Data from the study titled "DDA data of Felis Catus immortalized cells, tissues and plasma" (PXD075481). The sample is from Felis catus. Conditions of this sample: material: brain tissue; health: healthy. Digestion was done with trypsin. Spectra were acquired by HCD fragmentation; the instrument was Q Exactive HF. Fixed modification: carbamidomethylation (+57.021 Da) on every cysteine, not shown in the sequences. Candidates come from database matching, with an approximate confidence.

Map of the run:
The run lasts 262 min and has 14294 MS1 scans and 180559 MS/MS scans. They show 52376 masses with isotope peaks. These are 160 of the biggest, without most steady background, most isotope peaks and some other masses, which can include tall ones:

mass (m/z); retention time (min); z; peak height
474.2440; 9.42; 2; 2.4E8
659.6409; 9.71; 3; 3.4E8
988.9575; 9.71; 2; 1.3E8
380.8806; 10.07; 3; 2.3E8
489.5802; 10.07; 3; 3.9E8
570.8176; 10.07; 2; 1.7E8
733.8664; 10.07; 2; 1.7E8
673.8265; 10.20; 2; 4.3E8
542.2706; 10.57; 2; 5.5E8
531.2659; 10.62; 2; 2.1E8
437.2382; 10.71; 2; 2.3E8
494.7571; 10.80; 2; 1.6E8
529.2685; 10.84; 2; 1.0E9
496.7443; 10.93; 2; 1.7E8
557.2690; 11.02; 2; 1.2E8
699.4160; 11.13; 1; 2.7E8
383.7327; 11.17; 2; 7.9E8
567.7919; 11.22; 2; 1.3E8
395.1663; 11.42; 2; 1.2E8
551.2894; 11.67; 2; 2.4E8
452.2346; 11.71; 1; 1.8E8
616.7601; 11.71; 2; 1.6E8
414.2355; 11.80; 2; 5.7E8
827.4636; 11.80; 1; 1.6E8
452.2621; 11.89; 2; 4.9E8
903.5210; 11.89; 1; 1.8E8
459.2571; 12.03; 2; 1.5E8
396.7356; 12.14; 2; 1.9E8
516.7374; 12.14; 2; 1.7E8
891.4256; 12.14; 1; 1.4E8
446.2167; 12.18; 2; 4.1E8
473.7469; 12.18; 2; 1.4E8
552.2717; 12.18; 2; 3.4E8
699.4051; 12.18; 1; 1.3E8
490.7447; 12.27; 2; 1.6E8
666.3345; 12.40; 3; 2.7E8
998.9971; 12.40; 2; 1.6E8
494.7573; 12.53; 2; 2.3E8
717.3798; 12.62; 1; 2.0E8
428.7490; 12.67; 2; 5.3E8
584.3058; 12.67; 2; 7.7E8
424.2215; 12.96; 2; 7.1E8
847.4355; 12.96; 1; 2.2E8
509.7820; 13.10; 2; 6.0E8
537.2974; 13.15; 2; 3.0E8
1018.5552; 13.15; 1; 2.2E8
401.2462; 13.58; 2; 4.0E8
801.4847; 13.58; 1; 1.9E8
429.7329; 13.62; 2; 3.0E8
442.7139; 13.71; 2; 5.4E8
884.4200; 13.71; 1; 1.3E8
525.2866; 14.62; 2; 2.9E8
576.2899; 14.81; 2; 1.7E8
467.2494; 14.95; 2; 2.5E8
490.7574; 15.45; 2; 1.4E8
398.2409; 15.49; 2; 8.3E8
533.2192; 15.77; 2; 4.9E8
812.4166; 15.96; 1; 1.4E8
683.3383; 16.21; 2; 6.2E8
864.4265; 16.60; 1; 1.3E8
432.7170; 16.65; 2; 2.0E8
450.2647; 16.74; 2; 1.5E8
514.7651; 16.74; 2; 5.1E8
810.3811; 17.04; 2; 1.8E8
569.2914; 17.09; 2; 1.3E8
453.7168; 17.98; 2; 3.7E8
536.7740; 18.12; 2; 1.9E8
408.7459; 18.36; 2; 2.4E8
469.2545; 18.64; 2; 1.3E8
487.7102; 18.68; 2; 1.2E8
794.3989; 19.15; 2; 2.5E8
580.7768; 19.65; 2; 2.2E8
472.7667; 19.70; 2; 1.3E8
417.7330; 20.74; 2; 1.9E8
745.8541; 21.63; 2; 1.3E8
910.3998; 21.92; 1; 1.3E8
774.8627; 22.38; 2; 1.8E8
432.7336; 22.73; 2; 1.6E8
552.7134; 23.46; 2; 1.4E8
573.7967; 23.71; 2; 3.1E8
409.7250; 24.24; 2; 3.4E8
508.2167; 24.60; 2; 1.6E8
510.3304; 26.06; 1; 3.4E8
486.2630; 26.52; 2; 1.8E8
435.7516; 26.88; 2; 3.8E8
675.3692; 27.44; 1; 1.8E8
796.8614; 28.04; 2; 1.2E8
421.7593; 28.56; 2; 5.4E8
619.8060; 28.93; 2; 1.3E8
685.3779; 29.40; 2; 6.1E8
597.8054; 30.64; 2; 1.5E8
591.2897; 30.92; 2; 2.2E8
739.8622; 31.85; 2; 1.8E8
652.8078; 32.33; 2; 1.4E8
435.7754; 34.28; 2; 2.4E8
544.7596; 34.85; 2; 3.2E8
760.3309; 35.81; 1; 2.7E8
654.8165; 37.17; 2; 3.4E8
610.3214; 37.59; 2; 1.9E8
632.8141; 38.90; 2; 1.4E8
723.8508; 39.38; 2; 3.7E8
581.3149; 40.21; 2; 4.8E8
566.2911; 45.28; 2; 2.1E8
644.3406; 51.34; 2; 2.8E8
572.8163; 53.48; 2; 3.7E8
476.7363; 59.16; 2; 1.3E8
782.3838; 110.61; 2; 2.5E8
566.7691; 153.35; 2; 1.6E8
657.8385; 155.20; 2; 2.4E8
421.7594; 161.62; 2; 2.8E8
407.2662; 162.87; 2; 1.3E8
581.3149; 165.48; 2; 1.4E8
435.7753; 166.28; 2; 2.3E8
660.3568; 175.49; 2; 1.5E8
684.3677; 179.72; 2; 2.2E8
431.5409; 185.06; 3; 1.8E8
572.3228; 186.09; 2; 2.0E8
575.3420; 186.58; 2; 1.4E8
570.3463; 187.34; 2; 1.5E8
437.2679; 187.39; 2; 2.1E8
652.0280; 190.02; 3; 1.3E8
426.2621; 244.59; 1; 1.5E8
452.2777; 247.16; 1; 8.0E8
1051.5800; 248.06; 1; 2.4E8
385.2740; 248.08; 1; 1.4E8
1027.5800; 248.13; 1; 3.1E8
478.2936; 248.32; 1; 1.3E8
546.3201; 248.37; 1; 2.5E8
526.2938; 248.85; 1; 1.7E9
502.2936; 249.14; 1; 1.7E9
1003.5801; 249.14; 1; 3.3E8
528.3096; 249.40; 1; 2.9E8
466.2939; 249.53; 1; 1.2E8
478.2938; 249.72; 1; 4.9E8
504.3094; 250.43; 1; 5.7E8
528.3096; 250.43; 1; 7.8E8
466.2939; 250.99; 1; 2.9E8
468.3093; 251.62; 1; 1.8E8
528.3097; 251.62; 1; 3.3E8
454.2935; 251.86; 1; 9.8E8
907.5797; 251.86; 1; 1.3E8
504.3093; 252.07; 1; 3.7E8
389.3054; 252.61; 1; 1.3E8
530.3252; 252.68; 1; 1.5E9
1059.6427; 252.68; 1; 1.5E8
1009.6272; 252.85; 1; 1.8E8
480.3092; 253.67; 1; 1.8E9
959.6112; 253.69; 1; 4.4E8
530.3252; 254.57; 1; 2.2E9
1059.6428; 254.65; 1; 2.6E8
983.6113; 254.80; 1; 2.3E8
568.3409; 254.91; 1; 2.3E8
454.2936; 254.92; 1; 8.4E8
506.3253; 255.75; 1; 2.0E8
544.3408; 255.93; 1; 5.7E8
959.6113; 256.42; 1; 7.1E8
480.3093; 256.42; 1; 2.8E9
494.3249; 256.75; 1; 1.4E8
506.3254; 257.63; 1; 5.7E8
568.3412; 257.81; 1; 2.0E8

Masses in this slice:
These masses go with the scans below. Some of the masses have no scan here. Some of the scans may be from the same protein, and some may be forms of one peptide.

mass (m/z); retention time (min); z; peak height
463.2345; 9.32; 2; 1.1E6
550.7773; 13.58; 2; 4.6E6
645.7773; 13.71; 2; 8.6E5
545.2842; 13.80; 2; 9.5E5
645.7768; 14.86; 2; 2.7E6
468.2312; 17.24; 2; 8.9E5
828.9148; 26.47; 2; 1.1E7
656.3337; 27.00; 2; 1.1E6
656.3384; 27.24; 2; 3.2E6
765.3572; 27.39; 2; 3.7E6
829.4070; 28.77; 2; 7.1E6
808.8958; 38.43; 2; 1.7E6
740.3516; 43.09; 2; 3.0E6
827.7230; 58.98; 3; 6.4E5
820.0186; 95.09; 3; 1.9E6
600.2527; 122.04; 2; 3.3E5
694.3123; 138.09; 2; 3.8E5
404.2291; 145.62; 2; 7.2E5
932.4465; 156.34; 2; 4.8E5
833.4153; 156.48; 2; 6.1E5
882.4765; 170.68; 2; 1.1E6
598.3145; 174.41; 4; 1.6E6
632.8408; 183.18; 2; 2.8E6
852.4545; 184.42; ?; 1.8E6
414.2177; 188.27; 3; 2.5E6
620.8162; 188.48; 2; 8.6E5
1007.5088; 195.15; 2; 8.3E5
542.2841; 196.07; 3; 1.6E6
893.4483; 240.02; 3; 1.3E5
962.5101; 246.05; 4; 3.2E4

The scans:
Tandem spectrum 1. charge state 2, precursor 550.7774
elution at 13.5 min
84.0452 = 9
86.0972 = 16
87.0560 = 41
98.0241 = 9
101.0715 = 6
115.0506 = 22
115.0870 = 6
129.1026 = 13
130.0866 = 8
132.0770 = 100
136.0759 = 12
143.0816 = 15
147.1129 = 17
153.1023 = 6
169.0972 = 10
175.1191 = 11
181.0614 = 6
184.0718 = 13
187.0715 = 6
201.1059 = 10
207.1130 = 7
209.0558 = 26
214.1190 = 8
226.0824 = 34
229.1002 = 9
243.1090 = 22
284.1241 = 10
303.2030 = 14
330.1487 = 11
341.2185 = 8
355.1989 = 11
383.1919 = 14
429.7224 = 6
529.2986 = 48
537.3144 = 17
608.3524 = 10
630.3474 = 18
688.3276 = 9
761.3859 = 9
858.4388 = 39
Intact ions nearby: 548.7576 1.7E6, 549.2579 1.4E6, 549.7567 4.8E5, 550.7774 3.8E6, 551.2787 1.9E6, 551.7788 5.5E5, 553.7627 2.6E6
Assignment: NQPMTPEGVK
Estimated probability: 0.99
Other contenders: n/a
Assigned peaks:
  147.1129 y1
  303.2030 y3
  529.2986 y5
  630.3474 y6
  761.3859 y7
  858.4388 y8
  429.7224 y8(2+)
  243.1090 b2
  129.1026 y1-H2O
  130.0866 y1-NH3
  226.0824 b2-NH3
  87.0560 a1
  284.1241 PEG internal
  330.1487 PMT internal
  383.1919 PEGV internal
  84.0452 immonium E-H2O
  101.0715 immonium Q

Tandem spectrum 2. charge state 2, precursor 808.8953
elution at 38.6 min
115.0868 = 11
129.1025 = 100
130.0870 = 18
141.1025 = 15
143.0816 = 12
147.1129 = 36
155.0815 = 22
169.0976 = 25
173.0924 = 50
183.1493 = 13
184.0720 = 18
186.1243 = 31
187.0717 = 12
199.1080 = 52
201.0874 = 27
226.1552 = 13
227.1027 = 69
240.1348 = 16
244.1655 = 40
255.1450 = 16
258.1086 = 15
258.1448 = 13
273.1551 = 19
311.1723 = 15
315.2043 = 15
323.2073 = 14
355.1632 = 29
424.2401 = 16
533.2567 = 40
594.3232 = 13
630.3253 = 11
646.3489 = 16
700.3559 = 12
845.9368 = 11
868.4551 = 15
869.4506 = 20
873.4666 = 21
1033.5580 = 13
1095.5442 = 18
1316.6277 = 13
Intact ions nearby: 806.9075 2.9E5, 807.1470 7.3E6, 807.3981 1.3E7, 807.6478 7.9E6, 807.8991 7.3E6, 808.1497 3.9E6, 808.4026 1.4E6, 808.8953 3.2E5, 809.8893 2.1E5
Assignment: GSGVGEQEGGLIGAEEK
Estimated probability: 0.90
Other contenders: n/a
Assigned peaks:
  147.1129 y1
  533.2567 y5
  873.4666 y9
  1316.6277 y13
  129.1025 y1-H2O
  130.0870 y1-NH3
  258.1448 y2-H2O
  184.0720 b3-H2O

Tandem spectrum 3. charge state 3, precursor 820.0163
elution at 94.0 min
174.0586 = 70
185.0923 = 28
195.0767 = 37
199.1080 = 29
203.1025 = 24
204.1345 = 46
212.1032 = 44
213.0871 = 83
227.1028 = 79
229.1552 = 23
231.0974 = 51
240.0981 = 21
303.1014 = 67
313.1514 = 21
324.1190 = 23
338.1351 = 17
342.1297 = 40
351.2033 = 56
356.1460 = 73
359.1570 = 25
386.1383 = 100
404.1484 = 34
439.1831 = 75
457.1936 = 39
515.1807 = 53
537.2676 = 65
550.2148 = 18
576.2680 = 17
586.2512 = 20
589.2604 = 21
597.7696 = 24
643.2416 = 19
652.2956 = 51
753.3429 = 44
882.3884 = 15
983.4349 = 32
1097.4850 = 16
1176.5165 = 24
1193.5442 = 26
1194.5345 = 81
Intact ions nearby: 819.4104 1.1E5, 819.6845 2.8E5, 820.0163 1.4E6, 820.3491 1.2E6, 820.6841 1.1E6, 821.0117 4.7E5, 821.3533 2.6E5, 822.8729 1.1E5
Assignment: no peptide assigned

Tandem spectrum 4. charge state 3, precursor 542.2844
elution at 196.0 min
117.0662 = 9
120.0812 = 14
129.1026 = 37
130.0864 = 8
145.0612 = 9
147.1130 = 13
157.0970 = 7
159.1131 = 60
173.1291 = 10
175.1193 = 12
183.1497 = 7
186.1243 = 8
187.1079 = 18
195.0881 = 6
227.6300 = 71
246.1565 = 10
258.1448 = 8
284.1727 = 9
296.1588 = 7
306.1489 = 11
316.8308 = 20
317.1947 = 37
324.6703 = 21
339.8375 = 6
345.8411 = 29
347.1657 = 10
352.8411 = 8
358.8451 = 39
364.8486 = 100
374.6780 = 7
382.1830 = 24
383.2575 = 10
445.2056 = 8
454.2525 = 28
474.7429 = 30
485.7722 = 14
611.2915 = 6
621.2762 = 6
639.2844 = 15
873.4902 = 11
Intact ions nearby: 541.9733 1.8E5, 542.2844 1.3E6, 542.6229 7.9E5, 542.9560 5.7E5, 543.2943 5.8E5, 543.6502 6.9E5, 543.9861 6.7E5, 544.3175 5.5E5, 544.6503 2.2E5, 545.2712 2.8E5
Assignment: unknown

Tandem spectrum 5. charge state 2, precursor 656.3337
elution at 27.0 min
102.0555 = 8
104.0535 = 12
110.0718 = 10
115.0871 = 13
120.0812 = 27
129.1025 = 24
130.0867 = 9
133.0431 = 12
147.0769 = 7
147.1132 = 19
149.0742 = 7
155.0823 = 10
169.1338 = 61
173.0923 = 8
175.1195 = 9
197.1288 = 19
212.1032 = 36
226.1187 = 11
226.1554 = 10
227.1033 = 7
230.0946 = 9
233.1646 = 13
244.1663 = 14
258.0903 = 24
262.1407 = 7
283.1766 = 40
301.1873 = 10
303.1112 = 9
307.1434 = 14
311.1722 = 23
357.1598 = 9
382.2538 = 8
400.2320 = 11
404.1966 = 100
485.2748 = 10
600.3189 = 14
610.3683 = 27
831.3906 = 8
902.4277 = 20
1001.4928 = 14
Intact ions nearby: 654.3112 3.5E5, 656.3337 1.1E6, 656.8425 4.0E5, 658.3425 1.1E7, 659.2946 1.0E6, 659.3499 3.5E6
Assignment: GGPVVAACPVPCK
Estimated probability: 0.99
Other contenders: n/a
Assigned peaks:
  147.1132 y1
  307.1434 y2
  404.1966 y3
  600.3189 y5
  831.3906 y7
  902.4277 y8
  1001.4928 y9
  212.1032 b3
  311.1722 b4
  129.1025 y1-H2O
  130.0867 y1-NH3
  283.1766 a4
  303.1112 AAC internal
  357.1598 CPV internal
  133.0431 immonium C(cam)

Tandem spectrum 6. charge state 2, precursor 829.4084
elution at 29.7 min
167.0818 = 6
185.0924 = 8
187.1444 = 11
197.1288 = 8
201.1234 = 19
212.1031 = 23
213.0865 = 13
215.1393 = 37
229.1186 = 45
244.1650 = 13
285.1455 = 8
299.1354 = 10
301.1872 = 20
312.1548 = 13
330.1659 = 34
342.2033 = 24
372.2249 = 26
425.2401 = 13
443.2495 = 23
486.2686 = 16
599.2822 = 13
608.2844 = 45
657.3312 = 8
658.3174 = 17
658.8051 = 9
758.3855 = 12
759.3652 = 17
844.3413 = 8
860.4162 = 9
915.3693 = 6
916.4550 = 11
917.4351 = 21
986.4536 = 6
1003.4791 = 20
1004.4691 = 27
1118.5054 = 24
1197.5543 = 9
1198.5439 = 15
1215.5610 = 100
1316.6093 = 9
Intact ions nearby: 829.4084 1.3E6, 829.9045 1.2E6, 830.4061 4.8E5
Assignment: LDITPNSGTTGN(+0.98)NAGPK
Estimated probability: 0.85
Other contenders: LDITPNSGTTGNN(+0.98)AGPK [0.10]
Assigned peaks (best match):
  244.1650 y2
  301.1872 y3
  372.2249 y4
  486.2686 y5
  658.3174 y7
  759.3652 y8
  860.4162 y9
  917.4351 y10
  1004.4691 y11
  1118.5054 y12
  1215.5610 y13
  608.2844 y13(2+)
  1316.6093 y14
  658.8051 y14(2+)
  229.1186 b2
  342.2033 b3
  443.2495 b4
  986.4536 y11-H2O
  1197.5543 y13-H2O
  1198.5439 y13-NH3
  599.2822 y13-H2O(2+)
  425.2401 b4-H2O
  201.1234 a2
  187.1444 IT-CO internal
  197.1288 IT-H2O internal
  212.1031 PN internal
  215.1393 IT internal
  299.1354 PNS internal
  312.1548 DIT-H2O internal
  330.1659 DIT internal

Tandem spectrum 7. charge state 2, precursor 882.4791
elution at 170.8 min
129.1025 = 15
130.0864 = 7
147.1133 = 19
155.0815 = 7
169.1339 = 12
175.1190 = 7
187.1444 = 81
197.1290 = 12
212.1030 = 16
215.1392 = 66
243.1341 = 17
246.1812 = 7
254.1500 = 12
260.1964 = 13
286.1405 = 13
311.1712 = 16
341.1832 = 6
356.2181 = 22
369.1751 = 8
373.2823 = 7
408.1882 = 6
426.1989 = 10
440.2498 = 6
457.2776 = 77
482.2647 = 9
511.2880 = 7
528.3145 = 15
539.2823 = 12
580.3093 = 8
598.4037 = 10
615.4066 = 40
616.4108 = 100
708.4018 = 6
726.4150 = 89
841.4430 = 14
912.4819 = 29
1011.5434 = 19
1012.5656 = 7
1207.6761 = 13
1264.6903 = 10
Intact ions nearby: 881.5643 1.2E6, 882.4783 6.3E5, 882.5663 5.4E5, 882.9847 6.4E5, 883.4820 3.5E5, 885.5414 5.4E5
Assignment: TLLGDGPVVADPTAPNVK
Estimated probability: 0.99
Other contenders: n/a
Assigned peaks:
  147.1133 y1
  246.1812 y2
  457.2776 y4
  528.3145 y5
  726.4150 y7
  841.4430 y8
  912.4819 y9
  1011.5434 y10
  1207.6761 y12
  1264.6903 y13
  215.1392 b2
  129.1025 y1-H2O
  130.0864 y1-NH3
  440.2498 y4-NH3
  511.2880 y5-NH3
  708.4018 y7-H2O
  197.1290 b2-H2O
  482.2647 b5-H2O
  539.2823 b6-H2O
  187.1444 a2
  155.0815 GP internal
  212.1030 PN internal
  254.1500 GPV internal
  286.1405 LGD internal
  311.1712 PNV internal
  369.1751 DGPV internal
  580.3093 PTAPNV internal

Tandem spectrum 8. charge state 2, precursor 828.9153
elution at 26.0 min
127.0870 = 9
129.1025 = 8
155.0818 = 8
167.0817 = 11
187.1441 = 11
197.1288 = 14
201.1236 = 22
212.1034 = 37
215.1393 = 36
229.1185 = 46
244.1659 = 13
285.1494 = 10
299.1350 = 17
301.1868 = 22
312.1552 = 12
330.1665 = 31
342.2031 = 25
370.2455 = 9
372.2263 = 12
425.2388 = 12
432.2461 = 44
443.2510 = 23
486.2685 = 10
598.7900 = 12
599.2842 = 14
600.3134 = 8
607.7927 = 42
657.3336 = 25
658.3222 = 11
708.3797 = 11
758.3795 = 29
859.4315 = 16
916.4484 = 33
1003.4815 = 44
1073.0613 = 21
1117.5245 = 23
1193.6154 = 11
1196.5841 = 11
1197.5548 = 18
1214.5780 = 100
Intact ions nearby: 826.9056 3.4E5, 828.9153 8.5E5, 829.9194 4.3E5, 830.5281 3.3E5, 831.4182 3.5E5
Against scan 6, the neutral mass is about 0.99 Da lighter. The peaks in common include scan 6's b2, b3, b4, y2, y3, y4 and y5. Shifted by that mass: that scan's y7 to 657.3336, y8 to 758.3795, y9 to 859.4315, y10 to 916.4484, y11 to 1003.4815.
Assignment: LDITPNSGTTGNNAGPK
Estimated probability: 0.99
Other contenders: n/a
Assigned peaks:
  244.1659 y2
  301.1868 y3
  372.2263 y4
  486.2685 y5
  600.3134 y6
  657.3336 y7
  758.3795 y8
  859.4315 y9
  916.4484 y10
  1003.4815 y11
  1117.5245 y12
  1214.5780 y13
  607.7927 y13(2+)
  658.3222 y14(2+)
  229.1185 b2
  342.2031 b3
  443.2510 b4
  129.1025 y1-H2O
  1197.5548 y13-NH3
  598.7900 y13-H2O(2+)
  599.2842 y13-NH3(2+)
  425.2388 b4-H2O
  201.1236 a2
  127.0870 GP-CO internal
  155.0818 GP internal
  187.1441 IT-CO internal
  197.1288 IT-H2O internal
  212.1034 PN internal
  215.1393 IT internal
  299.1350 PNS internal
  312.1552 DIT-H2O internal
  330.1665 DIT internal

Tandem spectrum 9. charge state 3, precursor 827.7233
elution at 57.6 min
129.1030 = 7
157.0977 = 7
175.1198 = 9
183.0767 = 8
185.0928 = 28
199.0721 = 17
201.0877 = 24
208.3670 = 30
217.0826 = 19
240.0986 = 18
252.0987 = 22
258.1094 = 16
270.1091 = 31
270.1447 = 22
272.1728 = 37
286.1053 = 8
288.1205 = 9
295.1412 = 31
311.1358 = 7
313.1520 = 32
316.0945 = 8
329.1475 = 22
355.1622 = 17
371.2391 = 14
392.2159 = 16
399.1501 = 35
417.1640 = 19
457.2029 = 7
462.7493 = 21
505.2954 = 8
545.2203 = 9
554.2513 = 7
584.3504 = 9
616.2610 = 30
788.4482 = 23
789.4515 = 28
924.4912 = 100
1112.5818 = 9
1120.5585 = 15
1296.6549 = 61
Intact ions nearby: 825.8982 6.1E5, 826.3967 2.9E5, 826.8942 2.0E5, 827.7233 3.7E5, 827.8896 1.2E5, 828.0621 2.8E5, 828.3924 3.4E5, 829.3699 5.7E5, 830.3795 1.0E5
Assignment: (+42.01)-ASSEQAEQPSQPSSTPGGENVVPR
Estimated probability: 0.99
Other contenders: n/a
Assigned peaks:
  175.1198 y1
  272.1728 y2
  371.2391 y3
  584.3504 y5
  924.4912 y9
  462.7493 y9(2+)
  1112.5818 y11
  1296.6549 y13
  201.0877 b2
  288.1205 b3
  417.1640 b4
  545.2203 b5
  616.2610 b6
  183.0767 b2-H2O
  270.1091 b3-H2O
  399.1501 b4-H2O
  157.0977 PS-CO internal
  185.0928 PS internal
  199.0721 SE-H2O internal
  217.0826 SE internal
  240.0986 EQ-H2O internal
  258.1094 EQ internal
  295.1412 QPS-H2O internal
  311.1358 EQA-H2O internal
  313.1520 QPS internal
  329.1475 EQA internal
  355.1622 EQP internal
  457.2029 QAEQ internal

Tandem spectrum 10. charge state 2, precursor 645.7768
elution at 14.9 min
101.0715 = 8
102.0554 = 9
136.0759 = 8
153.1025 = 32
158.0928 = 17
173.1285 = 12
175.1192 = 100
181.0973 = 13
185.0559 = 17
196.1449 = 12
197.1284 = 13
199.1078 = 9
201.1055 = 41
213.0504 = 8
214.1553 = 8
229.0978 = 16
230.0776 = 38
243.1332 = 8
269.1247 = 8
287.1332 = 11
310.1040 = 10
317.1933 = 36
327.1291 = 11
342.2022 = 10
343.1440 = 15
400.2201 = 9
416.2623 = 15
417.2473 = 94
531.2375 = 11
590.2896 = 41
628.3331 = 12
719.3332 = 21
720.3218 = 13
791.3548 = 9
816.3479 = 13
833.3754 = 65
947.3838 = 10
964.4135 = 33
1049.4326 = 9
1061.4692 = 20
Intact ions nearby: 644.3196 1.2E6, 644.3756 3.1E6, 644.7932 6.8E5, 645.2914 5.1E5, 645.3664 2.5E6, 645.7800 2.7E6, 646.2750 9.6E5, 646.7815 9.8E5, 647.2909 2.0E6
Assignment: DNPMNEGTDAAR
Estimated probability: 0.99
Other contenders: n/a
Assigned peaks:
  175.1192 y1
  317.1933 y3
  590.2896 y6
  719.3332 y7
  833.3754 y8
  964.4135 y9
  1061.4692 y10
  531.2375 y10(2+)
  230.0776 b2
  327.1291 b3
  158.0928 y1-NH3
  287.1332 y6-NH3(2+)
  816.3479 y8-NH3
  947.3838 y9-NH3
  213.0504 b2-NH3
  310.1040 b3-NH3
  343.1440 NPM internal
  102.0554 immonium E

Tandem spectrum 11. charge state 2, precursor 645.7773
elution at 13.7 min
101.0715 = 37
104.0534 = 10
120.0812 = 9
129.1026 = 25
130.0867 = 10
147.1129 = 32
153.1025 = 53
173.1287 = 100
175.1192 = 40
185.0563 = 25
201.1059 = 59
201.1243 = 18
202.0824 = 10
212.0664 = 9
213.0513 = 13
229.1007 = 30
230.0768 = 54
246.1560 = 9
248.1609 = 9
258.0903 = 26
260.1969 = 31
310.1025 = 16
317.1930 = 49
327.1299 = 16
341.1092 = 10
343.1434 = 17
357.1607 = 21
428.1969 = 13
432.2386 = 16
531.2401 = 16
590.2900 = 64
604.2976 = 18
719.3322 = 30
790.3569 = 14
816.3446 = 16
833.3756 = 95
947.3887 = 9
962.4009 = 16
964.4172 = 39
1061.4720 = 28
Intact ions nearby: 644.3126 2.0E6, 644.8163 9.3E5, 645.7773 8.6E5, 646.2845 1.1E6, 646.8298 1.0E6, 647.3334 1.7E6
The same precursor as scan 10. Recurring here: scan 10's y1, y3, y6, y7, y8, y9, y10 and y10(2+).
Assignment: DNPMNEGTDAAR
Estimated probability: 0.99
Other contenders: n/a
Assigned peaks:
  175.1192 y1
  246.1560 y2
  317.1930 y3
  590.2900 y6
  719.3322 y7
  833.3756 y8
  964.4172 y9
  1061.4720 y10
  531.2401 y10(2+)
  230.0768 b2
  327.1299 b3
  816.3446 y8-NH3
  947.3887 y9-NH3
  212.0664 b2-H2O
  213.0513 b2-NH3
  310.1025 b3-NH3
  202.0824 a2
  201.1059 PM-CO internal
  229.1007 PM internal
  343.1434 NPM internal
  104.0534 immonium M

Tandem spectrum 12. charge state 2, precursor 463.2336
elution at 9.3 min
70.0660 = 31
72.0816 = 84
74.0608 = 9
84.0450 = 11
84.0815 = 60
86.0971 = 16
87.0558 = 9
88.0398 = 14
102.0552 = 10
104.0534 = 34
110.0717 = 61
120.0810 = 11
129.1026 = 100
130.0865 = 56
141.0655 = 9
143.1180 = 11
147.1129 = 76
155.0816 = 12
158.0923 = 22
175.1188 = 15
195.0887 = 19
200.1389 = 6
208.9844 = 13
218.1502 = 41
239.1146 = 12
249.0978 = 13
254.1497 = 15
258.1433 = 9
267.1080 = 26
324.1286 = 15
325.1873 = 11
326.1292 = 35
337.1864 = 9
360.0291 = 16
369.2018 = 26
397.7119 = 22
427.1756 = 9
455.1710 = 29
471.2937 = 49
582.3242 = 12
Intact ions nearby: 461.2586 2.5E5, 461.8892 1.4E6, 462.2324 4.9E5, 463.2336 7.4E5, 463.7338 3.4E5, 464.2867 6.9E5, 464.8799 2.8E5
Assignment: MGHEPGVAK
Estimated probability: 0.99
Other contenders: n/a
Assigned peaks:
  147.1129 y1
  218.1502 y2
  471.2937 y5
  369.2018 y7(2+)
  397.7119 y8(2+)
  326.1292 b3
  455.1710 b4
  129.1026 y1-H2O
  130.0865 y1-NH3
  200.1389 y2-H2O
  582.3242 y6-H2O
  427.1756 a4
  155.0816 PG internal
  195.0887 GH internal
  239.1146 HE-CO internal
  249.0978 HE-H2O internal
  254.1497 PGV internal
  267.1080 HE internal
  324.1286 GHE internal
  325.1873 PGVA internal
  70.0660 immonium P
  72.0816 immonium V
  84.0450 immonium E-H2O
  84.0815 immonium K-NH3
  102.0552 immonium E
  104.0534 immonium M
  110.0717 immonium H

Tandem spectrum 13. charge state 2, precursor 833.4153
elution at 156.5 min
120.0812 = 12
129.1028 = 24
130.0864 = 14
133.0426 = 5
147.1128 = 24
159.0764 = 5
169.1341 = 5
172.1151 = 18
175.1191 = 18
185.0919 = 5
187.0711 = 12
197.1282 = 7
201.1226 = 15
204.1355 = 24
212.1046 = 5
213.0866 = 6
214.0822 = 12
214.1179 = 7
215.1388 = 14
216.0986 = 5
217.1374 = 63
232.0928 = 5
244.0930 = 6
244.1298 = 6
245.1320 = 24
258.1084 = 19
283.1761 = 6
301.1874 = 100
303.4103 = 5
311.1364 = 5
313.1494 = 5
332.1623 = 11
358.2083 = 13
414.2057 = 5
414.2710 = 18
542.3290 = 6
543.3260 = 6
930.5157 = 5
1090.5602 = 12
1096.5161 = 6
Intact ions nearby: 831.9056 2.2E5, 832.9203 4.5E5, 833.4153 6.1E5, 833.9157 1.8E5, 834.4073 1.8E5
Assignment: not identified

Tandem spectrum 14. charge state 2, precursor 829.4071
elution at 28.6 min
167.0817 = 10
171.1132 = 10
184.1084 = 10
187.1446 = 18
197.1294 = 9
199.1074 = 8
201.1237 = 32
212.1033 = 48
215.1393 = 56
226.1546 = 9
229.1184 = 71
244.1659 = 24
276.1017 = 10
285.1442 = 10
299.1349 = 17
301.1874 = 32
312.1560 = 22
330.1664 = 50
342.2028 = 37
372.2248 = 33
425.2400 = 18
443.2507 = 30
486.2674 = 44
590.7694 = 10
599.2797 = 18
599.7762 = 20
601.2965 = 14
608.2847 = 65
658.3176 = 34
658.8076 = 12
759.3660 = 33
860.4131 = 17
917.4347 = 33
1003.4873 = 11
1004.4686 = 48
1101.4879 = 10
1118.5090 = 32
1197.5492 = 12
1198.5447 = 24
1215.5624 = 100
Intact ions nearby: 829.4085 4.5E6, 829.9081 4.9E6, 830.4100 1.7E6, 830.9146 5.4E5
The same precursor as scan 6. Shared peaks include that scan's y8, y9, y10, y11, y12, y13, y13(2+) and y14(2+).
Assignment: LDITPNSGTTGN(+0.98)NAGPK
Estimated probability: 0.90
Other contenders: LDITPNSGTTGNN(+0.98)AGPK [0.10]
Assigned peaks (best match):
  244.1659 y2
  301.1874 y3
  372.2248 y4
  486.2674 y5
  601.2965 y6
  658.3176 y7
  759.3660 y8
  860.4131 y9
  917.4347 y10
  1004.4686 y11
  1118.5090 y12
  1215.5624 y13
  608.2847 y13(2+)
  658.8076 y14(2+)
  229.1184 b2
  342.2028 b3
  443.2507 b4
  226.1546 y2-H2O
  1101.4879 y12-NH3
  1197.5492 y13-H2O
  1198.5447 y13-NH3
  599.2797 y13-H2O(2+)
  599.7762 y13-NH3(2+)
  425.2400 b4-H2O
  201.1237 a2
  171.1132 TP-CO internal
  184.1084 PN-CO internal
  187.1446 IT-CO internal
  197.1294 IT-H2O internal
  199.1074 TP internal
  212.1033 PN internal
  215.1393 IT internal
  299.1349 PNS internal
  312.1560 DIT-H2O internal
  330.1664 DIT internal

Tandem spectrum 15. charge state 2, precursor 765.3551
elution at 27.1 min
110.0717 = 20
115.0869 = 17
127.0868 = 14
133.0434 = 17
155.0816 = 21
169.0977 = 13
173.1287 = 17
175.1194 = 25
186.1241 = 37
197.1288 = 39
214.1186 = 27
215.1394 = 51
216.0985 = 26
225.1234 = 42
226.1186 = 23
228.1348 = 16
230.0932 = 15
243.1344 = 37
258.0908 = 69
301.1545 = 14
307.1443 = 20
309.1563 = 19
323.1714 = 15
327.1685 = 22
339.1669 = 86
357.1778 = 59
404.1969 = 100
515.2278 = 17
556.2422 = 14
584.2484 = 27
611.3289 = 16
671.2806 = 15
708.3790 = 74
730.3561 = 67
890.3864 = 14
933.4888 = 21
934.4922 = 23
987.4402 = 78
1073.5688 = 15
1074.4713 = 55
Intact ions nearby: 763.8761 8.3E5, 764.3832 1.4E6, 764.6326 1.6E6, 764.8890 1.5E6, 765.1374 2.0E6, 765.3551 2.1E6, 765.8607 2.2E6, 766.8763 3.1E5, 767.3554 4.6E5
Assignment: ELNVSPCPTQPCK
Estimated probability: 0.99
Other contenders: n/a
Assigned peaks:
  307.1443 y2
  404.1969 y3
  730.3561 y6
  890.3864 y7
  987.4402 y8
  1074.4713 y9
  243.1344 b2
  357.1778 b3
  515.2278 y4-NH3
  225.1234 b2-H2O
  339.1669 b3-H2O
  215.1394 a2
  186.1241 NV-CO internal
  214.1186 NV internal
  226.1186 QP internal
  228.1348 LN internal
  258.0908 PC internal
  309.1563 PTQ-H2O internal
  327.1685 PTQ internal
  584.2484 PCPTQ internal
  133.0434 immonium C(cam)

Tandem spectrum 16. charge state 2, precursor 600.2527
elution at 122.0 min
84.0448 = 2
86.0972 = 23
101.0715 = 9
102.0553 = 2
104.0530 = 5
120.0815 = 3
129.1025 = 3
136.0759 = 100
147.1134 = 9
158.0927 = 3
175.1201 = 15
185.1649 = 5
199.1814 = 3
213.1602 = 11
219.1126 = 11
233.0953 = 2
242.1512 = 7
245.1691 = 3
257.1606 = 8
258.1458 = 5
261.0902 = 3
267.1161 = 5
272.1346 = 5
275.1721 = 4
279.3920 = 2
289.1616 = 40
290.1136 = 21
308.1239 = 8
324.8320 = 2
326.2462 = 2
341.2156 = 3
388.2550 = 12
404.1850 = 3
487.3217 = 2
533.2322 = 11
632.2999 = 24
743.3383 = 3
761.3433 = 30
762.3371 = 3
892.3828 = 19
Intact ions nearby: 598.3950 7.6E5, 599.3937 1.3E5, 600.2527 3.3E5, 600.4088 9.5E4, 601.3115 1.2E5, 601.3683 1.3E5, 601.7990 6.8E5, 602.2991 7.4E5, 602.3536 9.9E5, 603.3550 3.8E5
Assignment: GSYMEVEDNR
Estimated probability: 0.99
Other contenders: n/a
Assigned peaks:
  175.1201 y1
  289.1616 y2
  404.1850 y3
  533.2322 y4
  632.2999 y5
  761.3433 y6
  892.3828 y7
  308.1239 b3
  158.0927 y1-NH3
  272.1346 y2-NH3
  743.3383 y6-H2O
  290.1136 b3-H2O
  233.0953 ME-CO internal
  261.0902 ME internal
  84.0448 immonium E-H2O
  102.0553 immonium E
  104.0530 immonium M
  136.0759 immonium Y

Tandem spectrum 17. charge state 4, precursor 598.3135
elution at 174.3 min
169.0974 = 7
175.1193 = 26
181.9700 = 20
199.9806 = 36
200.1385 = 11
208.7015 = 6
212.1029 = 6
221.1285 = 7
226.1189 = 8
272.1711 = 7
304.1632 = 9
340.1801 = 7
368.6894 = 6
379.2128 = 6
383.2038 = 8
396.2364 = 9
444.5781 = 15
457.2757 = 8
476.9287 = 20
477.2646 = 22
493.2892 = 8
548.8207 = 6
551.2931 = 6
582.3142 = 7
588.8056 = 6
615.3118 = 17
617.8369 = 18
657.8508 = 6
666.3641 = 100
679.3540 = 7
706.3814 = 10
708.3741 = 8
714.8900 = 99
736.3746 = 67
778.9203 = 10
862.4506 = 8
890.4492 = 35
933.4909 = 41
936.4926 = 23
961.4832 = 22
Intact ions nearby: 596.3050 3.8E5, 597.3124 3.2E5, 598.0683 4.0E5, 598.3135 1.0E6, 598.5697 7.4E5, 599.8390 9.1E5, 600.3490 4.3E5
Assignment: no confident match

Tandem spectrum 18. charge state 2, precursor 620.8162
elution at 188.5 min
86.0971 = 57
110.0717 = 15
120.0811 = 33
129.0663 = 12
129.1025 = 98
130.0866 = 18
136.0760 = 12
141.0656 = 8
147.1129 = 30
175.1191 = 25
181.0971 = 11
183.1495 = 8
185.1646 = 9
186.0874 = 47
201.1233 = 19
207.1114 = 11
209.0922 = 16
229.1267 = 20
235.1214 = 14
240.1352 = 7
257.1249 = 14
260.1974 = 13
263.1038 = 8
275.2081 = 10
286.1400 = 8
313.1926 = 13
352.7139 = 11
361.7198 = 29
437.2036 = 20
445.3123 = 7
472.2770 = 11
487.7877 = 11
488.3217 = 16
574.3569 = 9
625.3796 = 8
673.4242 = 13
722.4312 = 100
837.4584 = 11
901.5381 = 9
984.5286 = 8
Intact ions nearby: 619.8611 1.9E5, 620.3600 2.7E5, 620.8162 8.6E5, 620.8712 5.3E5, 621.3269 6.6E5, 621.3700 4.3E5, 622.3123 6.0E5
Assignment: AGGAFDPHTLVR
Estimated probability: 0.90
Other contenders: n/a
Assigned peaks:
  175.1191 y1
  488.3217 y4
  625.3796 y5
  722.4312 y6
  361.7198 y6(2+)
  837.4584 y7
  984.5286 y8
  129.0663 b2
  186.0874 b3
  257.1249 b4
  352.7139 y6-H2O(2+)
  235.1214 PH internal
  263.1038 FD internal
  86.0971 immonium L/I
  110.0717 immonium H
  120.0811 immonium F

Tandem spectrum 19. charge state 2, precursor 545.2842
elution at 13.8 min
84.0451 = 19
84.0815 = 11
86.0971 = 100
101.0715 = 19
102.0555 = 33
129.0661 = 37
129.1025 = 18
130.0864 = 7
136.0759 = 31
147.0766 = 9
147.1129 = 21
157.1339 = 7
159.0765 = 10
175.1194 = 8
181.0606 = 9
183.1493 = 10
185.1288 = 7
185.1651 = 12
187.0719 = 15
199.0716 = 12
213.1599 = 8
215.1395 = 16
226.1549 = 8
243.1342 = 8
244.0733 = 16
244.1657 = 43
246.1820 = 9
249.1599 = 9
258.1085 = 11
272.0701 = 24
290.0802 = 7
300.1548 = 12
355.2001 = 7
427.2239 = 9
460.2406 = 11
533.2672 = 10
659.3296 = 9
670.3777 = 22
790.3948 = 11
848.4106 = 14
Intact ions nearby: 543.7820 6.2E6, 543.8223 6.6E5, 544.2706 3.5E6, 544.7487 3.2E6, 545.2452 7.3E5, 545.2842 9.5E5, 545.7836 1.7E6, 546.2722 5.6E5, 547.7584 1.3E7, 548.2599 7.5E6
Assignment: DAAAAAAAASTAK
Estimated probability: 0.50
Other contenders: n/a
Assigned peaks:
  147.1129 y1
  187.0719 b2
  258.1085 b3
  129.1025 y1-H2O
  130.0864 y1-NH3
  460.2406 y5-NH3
  159.0765 a2
  84.0815 immonium K-NH3

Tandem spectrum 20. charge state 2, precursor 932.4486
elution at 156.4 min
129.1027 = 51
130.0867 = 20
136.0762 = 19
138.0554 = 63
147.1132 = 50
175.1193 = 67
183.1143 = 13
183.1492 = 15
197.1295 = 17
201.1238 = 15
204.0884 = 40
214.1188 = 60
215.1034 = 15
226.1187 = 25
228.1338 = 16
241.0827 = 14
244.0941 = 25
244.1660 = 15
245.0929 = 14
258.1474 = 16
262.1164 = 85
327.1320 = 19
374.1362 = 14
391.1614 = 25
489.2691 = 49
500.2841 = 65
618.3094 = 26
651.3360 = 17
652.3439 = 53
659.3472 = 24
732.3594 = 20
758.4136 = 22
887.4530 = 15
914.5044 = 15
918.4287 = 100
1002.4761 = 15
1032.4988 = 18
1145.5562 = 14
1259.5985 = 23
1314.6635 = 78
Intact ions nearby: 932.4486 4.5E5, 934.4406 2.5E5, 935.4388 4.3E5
Assignment: FNETLNNIGENEGGIDK
Estimated probability: 0.99
Other contenders: n/a
Assigned peaks:
  147.1132 y1
  489.2691 y5
  618.3094 y6
  732.3594 y7
  918.4287 y9
  1145.5562 y11
  1259.5985 y12
  262.1164 b2
  391.1614 b3
  129.1027 y1-H2O
  130.0867 y1-NH3
  245.0929 b2-NH3
  374.1362 b3-NH3
  228.1338 GGI internal
  244.0941 EGG internal

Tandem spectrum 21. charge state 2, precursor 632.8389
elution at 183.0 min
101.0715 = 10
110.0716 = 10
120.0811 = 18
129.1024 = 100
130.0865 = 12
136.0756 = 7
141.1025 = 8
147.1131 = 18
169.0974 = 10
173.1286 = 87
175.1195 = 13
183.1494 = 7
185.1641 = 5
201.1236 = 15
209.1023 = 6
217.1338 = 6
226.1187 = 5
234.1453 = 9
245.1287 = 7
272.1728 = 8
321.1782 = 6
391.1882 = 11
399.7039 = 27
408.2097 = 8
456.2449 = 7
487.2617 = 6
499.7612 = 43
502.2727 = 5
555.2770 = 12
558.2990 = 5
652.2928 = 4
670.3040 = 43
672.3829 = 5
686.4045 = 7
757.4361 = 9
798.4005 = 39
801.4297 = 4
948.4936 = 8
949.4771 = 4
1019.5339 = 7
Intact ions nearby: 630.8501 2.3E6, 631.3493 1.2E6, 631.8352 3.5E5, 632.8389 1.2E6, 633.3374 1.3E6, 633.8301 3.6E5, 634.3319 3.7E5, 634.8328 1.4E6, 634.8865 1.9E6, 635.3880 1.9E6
Assignment: ELQHAALGGAAAR
Estimated probability: 0.75
Other contenders: n/a
Assigned peaks:
  175.1195 y1
  502.2727 y6
  686.4045 y8
  757.4361 y9
  948.4936 b10
  1019.5339 b11
  101.0715 immonium Q
  110.0716 immonium H

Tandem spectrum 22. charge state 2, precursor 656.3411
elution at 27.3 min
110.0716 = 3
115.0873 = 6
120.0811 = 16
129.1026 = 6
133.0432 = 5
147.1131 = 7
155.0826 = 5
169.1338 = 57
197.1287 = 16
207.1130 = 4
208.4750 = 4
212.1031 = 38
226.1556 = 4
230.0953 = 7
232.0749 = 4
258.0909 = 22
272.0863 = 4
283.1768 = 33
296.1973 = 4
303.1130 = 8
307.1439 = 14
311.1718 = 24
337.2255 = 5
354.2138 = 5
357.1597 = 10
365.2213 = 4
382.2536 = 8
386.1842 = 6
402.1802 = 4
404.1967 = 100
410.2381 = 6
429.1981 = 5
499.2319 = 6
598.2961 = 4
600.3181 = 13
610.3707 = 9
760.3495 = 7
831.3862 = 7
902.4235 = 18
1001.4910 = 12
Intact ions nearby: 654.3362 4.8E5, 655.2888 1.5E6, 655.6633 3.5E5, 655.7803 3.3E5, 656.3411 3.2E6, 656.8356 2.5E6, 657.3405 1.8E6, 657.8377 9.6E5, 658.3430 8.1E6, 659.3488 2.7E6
The same precursor as scan 5 and at about the same time. Shared peaks include scan 5's b4, y1, y2, y3, y5, y7, y8 and y9.
Assignment: GGPVVAACPVPCK
Estimated probability: 0.99
Other contenders: n/a
Assigned peaks:
  147.1131 y1
  307.1439 y2
  404.1967 y3
  600.3181 y5
  760.3495 y6
  831.3862 y7
  902.4235 y8
  1001.4910 y9
  212.1031 b3
  311.1718 b4
  410.2381 b5
  129.1026 y1-H2O
  386.1842 y3-H2O
  283.1768 a4
  155.0826 GP internal
  169.1338 PV-CO internal
  197.1287 PV internal
  230.0953 CP-CO internal
  232.0749 AC internal
  258.0909 CP internal
  296.1973 PVV internal
  303.1130 AAC internal
  357.1597 CPV internal
  402.1802 VAAC internal
  133.0432 immonium C(cam)

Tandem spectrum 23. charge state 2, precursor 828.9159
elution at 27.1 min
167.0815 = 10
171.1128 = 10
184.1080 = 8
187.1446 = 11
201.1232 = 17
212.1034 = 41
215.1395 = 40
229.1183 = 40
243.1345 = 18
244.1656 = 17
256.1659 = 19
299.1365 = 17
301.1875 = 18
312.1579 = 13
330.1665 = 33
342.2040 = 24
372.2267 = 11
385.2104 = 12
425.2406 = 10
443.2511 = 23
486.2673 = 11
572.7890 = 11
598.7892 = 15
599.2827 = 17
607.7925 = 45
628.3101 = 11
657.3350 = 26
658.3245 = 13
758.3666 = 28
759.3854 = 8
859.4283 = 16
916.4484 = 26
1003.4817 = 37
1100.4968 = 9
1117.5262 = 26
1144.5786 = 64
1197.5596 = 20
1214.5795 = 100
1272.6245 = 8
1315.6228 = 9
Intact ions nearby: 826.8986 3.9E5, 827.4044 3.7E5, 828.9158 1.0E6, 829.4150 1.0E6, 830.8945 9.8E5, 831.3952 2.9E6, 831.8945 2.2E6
The same precursor as scan 8. Shared peaks include scan 8's y5, y7, y9, y10, y11, y12, y13 and y13(2+).
Assignment: LDITPNSGTTGNNAGPK
Estimated probability: 0.99
Other contenders: n/a
Assigned peaks:
  244.1656 y2
  301.1875 y3
  372.2267 y4
  486.2673 y5
  657.3350 y7
  859.4283 y9
  916.4484 y10
  1003.4817 y11
  1117.5262 y12
  1214.5795 y13
  607.7925 y13(2+)
  1315.6228 y14
  229.1183 b2
  342.2040 b3
  443.2511 b4
  1100.4968 y12-NH3
  1197.5596 y13-NH3
  598.7892 y13-H2O(2+)
  599.2827 y13-NH3(2+)
  425.2406 b4-H2O
  201.1232 a2
  184.1080 PN-CO internal
  187.1446 IT-CO internal
  212.1034 PN internal
  215.1395 IT internal
  299.1365 PNS internal
  312.1579 DIT-H2O internal
  330.1665 DIT internal

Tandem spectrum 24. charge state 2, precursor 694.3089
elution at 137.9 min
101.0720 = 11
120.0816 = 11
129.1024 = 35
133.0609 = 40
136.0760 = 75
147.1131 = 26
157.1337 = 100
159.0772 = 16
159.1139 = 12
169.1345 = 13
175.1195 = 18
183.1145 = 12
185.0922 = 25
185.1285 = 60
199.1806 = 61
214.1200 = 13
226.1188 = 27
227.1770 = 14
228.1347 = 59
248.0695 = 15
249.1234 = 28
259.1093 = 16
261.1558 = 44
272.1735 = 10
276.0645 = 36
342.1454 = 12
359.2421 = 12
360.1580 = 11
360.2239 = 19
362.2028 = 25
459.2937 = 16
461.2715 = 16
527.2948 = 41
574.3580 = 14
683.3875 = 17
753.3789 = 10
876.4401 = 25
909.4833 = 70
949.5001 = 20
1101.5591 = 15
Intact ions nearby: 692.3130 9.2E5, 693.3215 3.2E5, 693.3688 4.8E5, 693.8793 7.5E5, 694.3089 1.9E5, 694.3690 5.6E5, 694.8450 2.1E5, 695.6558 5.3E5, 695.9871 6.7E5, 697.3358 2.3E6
Assignment: DCYPVQETFTK
Estimated probability: 0.90
Other contenders: n/a
Assigned peaks:
  147.1131 y1
  753.3789 y6
  949.5001 y8
  276.0645 b2
  129.1024 y1-H2O
  248.0695 a2
  101.0720 immonium Q
  120.0816 immonium F
  136.0760 immonium Y

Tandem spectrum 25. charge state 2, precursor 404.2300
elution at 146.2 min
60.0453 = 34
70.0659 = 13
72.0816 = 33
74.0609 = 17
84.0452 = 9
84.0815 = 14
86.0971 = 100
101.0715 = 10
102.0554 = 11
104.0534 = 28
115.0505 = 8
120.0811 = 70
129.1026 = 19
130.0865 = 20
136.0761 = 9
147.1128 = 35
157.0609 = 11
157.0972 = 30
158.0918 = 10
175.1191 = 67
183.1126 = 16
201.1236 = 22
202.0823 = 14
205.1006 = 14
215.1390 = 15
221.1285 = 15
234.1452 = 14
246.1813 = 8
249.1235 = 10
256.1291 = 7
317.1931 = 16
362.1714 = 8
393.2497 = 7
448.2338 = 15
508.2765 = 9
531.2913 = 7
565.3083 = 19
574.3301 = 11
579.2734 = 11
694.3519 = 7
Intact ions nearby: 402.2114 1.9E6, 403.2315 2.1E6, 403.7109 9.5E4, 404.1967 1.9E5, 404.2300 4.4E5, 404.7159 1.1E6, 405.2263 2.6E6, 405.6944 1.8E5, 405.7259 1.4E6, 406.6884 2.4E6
Assignment: SIVDFVK
Estimated probability: 0.90
Other contenders: n/a
Assigned peaks:
  147.1128 y1
  246.1813 y2
  393.2497 y3
  508.2765 y4
  201.1236 b2
  129.1026 y1-H2O
  130.0865 y1-NH3
  183.1126 b2-H2O
  60.0453 a1
  362.1714 VDF internal
  72.0816 immonium V
  84.0815 immonium K-NH3
  86.0971 immonium L/I
  120.0811 immonium F

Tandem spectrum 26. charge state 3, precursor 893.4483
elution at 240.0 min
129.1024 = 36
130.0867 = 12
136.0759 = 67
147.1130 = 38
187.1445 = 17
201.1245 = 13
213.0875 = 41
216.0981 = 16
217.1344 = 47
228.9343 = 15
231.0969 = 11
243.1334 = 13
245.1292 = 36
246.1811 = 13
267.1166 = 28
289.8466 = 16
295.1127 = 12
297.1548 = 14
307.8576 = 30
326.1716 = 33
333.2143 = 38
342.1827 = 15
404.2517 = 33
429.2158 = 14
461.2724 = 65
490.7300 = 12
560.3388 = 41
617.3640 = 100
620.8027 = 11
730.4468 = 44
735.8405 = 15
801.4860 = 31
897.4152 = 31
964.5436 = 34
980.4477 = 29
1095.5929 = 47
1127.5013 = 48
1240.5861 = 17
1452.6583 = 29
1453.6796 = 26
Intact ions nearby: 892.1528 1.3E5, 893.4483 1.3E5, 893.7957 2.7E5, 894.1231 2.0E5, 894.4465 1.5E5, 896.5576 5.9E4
Assignment: FPPFSSAYTELETIMYALGVGASVK
Estimated probability: 0.98
Other contenders: n/a
Assigned peaks:
  147.1130 y1
  246.1811 y2
  333.2143 y3
  404.2517 y4
  461.2724 y5
  560.3388 y6
  617.3640 y7
  730.4468 y8
  801.4860 y9
  964.5436 y10
  1095.5929 y11
  245.1292 b2
  342.1827 b3
  897.4152 b8
  1127.5013 b10
  1240.5861 b11
  129.1024 y1-H2O
  130.0867 y1-NH3
  980.4477 b9-H2O
  1452.6583 b13-H2O
  217.1344 a2
  213.0875 TE-H2O internal
  216.0981 GAS internal
  231.0969 TE internal
  243.1334 EL internal
  267.1166 MY-CO internal
  295.1127 MY internal
  429.2158 PPFS internal
  136.0759 immonium Y

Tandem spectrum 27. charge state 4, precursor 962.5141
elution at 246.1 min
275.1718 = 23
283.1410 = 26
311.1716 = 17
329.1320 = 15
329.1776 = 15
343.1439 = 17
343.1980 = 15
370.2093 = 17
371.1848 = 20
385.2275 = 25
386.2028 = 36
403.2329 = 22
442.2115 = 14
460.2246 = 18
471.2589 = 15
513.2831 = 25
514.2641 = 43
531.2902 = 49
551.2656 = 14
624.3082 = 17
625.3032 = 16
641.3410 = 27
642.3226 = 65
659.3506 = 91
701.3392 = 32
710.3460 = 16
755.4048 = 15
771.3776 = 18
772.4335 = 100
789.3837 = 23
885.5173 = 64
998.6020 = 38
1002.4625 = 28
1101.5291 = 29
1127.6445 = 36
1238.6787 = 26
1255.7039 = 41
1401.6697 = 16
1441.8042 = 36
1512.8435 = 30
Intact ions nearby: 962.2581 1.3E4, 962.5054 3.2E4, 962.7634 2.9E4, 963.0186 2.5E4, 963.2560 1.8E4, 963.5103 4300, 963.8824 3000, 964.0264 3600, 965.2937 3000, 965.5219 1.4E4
Assignment: MGASLSELSGSVAQTVTQLQMTLASVQELLIQQQQK via the M+1 peak
Estimated probability: 0.85
Other contenders: n/a
Assigned peaks:
  275.1718 y2
  403.2329 y3
  531.2902 y4
  659.3506 y5
  772.4335 y6
  885.5173 y7
  998.6020 y8
  1127.6445 y9
  1255.7039 y10
  1441.8042 y12
  1512.8435 y13
  460.2246 b5
  789.3837 b8
  386.2028 y3-NH3
  513.2831 y4-H2O
  514.2641 y4-NH3
  642.3226 y5-NH3
  755.4048 y6-NH3
  1238.6787 y10-NH3
  329.1320 b4-H2O
  442.2115 b5-H2O
  771.3776 b8-H2O
  1002.4625 b11-H2O
  1101.5291 b12-H2O
  1401.6697 b15-H2O
  343.1980 TQL internal
  370.2093 QLQ internal
  471.2589 TQLQ internal

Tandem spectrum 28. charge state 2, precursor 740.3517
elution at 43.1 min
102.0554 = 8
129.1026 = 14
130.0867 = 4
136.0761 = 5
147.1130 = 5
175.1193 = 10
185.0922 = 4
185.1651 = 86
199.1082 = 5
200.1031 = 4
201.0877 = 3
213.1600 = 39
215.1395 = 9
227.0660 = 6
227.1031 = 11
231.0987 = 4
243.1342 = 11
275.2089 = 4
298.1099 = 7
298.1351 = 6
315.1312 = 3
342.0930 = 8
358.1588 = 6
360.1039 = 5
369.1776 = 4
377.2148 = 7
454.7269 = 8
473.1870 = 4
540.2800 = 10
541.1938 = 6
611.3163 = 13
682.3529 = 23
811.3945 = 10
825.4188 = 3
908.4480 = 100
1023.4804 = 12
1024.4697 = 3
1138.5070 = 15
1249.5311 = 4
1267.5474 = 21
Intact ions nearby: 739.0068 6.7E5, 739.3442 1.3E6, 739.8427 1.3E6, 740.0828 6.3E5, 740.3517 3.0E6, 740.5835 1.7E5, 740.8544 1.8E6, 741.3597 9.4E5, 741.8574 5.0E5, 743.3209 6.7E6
Assignment: VLEDDPEAAYTTR
Estimated probability: 0.99
Other contenders: n/a
Assigned peaks:
  175.1193 y1
  377.2148 y3
  540.2800 y4
  611.3163 y5
  682.3529 y6
  811.3945 y7
  908.4480 y8
  454.7269 y8(2+)
  1023.4804 y9
  1138.5070 y10
  1267.5474 y11
  213.1600 b2
  1249.5311 y11-H2O
  185.1651 a2
  199.1082 PE-CO internal
  201.0877 EA internal
  215.1395 LE-CO internal
  227.1031 PE internal
  243.1342 LE internal
  342.0930 EDD-H2O internal
  358.1588 LED internal
  360.1039 EDD internal
  369.1776 PEAA internal
  473.1870 LEDD internal
  102.0554 immonium E
  136.0761 immonium Y

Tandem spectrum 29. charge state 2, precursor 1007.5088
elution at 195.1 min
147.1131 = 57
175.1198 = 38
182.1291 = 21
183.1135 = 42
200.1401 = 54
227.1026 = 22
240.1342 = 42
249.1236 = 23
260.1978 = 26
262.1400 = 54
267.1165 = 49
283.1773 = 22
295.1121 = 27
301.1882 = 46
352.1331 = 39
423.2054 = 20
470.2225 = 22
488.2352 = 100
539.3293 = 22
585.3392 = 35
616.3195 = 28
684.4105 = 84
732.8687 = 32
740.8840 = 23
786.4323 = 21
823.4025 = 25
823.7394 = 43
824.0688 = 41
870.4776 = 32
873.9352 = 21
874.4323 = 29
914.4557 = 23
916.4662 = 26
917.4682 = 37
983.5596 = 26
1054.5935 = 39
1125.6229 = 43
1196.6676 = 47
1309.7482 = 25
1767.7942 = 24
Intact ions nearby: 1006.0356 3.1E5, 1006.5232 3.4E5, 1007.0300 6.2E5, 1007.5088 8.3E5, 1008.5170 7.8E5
Assignment: GECSEAALAAALADVPELAR
Estimated probability: 0.99
Other contenders: n/a
Assigned peaks:
  175.1198 y1
  585.3392 y5
  684.4105 y6
  870.4776 y8
  983.5596 y9
  1054.5935 y10
  1125.6229 y11
  1196.6676 y12
  1309.7482 y13
  914.4557 y18(2+)

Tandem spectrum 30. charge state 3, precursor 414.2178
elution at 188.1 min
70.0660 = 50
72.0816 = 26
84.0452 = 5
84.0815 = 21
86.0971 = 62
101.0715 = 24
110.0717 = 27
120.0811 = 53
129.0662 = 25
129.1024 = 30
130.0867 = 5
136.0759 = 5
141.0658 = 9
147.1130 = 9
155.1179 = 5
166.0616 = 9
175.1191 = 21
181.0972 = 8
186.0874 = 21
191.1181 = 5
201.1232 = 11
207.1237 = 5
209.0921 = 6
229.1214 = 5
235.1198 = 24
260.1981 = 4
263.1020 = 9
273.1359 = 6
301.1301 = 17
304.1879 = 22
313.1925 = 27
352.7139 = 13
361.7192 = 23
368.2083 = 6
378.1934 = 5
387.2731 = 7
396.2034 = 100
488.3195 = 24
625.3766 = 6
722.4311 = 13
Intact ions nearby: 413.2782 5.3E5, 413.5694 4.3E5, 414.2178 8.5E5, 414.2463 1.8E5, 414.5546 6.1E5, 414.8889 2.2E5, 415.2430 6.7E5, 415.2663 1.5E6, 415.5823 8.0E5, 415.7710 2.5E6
The same neutral mass as scan 18, in a different charge state and at about the same time. The peaks in common include that scan's b2, b3, y1, y4, y5, y6 and y6(2+).
Assignment: AGGAFDPHTLVR
Estimated probability: 0.99
Other contenders: n/a
Assigned peaks:
  175.1191 y1
  387.2731 y3
  488.3195 y4
  625.3766 y5
  313.1925 y5(2+)
  722.4311 y6
  361.7192 y6(2+)
  129.0662 b2
  186.0874 b3
  304.1879 y5-H2O(2+)
  352.7139 y6-H2O(2+)
  101.0715 a2
  207.1237 PH-CO internal
  235.1198 PH internal
  263.1020 FD internal
  70.0660 immonium P
  72.0816 immonium V
  86.0971 immonium L/I
  110.0717 immonium H
  120.0811 immonium F

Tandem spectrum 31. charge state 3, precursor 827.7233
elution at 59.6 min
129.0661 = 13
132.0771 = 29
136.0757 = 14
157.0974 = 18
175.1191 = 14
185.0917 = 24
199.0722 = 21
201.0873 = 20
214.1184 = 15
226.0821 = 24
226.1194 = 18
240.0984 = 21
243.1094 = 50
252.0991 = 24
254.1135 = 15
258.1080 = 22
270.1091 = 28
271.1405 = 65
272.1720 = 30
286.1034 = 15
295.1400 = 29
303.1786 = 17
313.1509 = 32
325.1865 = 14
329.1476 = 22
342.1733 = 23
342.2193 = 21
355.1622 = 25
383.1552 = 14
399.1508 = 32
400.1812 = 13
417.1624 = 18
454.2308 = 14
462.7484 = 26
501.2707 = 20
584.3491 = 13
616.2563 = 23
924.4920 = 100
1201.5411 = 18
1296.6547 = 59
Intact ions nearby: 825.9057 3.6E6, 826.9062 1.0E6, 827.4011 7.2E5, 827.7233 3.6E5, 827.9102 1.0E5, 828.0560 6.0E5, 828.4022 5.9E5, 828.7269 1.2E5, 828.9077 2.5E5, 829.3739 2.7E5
Same precursor as scan 9, but 2 min later. Recurring here: scan 9's b4, b6, y1, y2, y5, y9, y9(2+) and y13.
Assignment: (+42.01)-ASSEQAEQPSQPSSTPGGENVVPR
Estimated probability: 0.90
Other contenders: n/a
Assigned peaks:
  175.1191 y1
  272.1720 y2
  584.3491 y5
  924.4920 y9
  462.7484 y9(2+)
  1296.6547 y13
  201.0873 b2
  417.1624 b4
  616.2563 b6
  454.2308 y9-NH3(2+)
  270.1091 b3-H2O
  399.1508 b4-H2O
  295.1400 QPS-H2O internal
  313.1509 QPS internal
  329.1476 EQA internal
  355.1622 EQP internal
  400.1812 SQPS internal

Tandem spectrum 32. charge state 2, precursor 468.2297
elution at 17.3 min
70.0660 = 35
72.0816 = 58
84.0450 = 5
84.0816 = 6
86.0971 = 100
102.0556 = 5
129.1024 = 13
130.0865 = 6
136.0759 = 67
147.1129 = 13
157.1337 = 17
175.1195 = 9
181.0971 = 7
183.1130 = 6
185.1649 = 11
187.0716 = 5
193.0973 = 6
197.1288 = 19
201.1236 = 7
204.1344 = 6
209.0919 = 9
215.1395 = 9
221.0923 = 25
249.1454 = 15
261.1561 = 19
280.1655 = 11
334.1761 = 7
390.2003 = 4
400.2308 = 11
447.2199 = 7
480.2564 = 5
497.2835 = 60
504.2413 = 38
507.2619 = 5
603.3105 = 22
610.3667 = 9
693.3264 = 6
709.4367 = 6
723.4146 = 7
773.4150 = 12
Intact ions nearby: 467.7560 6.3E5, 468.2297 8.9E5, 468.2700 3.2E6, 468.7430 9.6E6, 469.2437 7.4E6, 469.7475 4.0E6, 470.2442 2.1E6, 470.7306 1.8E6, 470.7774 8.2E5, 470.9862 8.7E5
Assignment: EIDASCIK
Estimated probability: 0.60
Other contenders: LSVDMENK [0.05]
Assigned peaks (best match):
  147.1129 y1
  507.2619 y4
  693.3264 y6
  129.1024 y1-H2O
  130.0865 y1-NH3
  102.0556 a1
  215.1395 a2
  84.0450 immonium E-H2O
  84.0816 immonium K-NH3
  86.0971 immonium L/I
Another precursor seems to contribute: YGLVGGEGGK, charge 2, m/z 468.74; its peaks: y2 204.1344, b2 221.0923, y3 261.1561, b3 334.1761, y4 390.2003, y5 447.2199, y6 504.2413, y7 603.3105, y9 773.4150

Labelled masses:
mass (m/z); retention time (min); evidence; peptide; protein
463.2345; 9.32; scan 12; MGHEPGVAK; CLDN11
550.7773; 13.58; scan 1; NQPMTPEGVK; HSD17B4
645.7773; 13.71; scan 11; DNPMNEGTDAAR; SYNGR1
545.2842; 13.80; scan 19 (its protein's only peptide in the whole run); DAAAAAAAASTAK (only a guess); OTUD7A, if the peptide is right (rests on one peptide)
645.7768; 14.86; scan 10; DNPMNEGTDAAR; SYNGR1
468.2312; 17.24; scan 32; EIDASCIK (uncertain); EPHA4, if the peptide is right
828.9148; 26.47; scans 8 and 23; LDITPNSGTTGNNAGPK; NDRG1
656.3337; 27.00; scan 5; GGPVVAACPVPCK; ISYNA1
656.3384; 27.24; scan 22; GGPVVAACPVPCK; ISYNA1
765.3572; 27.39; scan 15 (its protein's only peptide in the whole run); ELNVSPCPTQPCK; NPC2 (rests on one peptide)
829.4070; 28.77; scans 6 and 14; LDITPNSGTTGN(+0.98)NAGPK (site uncertain); NDRG1
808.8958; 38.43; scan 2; GSGVGEQEGGLIGAEEK; APLP2
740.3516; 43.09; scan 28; VLEDDPEAAYTTR; EPHA4
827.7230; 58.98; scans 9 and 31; (+42.01)-ASSEQAEQPSQPSSTPGGENVVPR; PEX14
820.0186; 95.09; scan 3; unassigned; -
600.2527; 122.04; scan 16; GSYMEVEDNR; AQP4
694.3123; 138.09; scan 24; DCYPVQETFTK; EPDR1
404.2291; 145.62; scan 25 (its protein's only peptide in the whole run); SIVDFVK; CPA1 (rests on one peptide)
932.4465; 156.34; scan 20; FNETLNNIGENEGGIDK; GBE1
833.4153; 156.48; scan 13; unassigned; -
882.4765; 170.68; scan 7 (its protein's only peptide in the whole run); TLLGDGPVVADPTAPNVK; ARHGDIB (rests on one peptide)
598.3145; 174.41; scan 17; unassigned; -
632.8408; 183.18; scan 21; ELQHAALGGAAAR (uncertain); SCAMP3, if the peptide is right
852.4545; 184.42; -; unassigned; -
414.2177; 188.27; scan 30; AGGAFDPHTLVR; SYNGR1
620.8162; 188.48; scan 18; AGGAFDPHTLVR; SYNGR1
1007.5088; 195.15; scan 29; GECSEAALAAALADVPELAR; GBE1
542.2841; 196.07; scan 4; unassigned; -
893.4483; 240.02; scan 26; FPPFSSAYTELETIMYALGVGASVK; HSD17B4
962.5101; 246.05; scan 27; MGASLSELSGSVAQTVTQLQMTLASVQELLIQQQQK via the M+1 peak; PEX14

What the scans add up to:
- Scans 1 and 26: 2 peptides of Ketoreductase domain-containing protein (HSD17B4, A0ABI7YHU8). These scans cover residues 261-270 and 332-356 of its 756 residues.
- Scans 9, 27 and 31: 2 peptides of Peroxisomal membrane protein PEX14 (PEX14, A0ABI8A219). These scans cover residues 2-25 and 148-183 of its 373 residues.
- Scans 10, 11, 18 and 30: 2 peptides of Synaptogyrin (SYNGR1, A0ABI7XW05). These scans cover residues 11-22 and 137-148 of its 234 residues.
- Scans 20 and 29: 2 peptides of 1,4-alpha-glucan-branching enzyme (GBE1, Q6T308). These scans cover residues 8-27 and 49-65 of its 699 residues.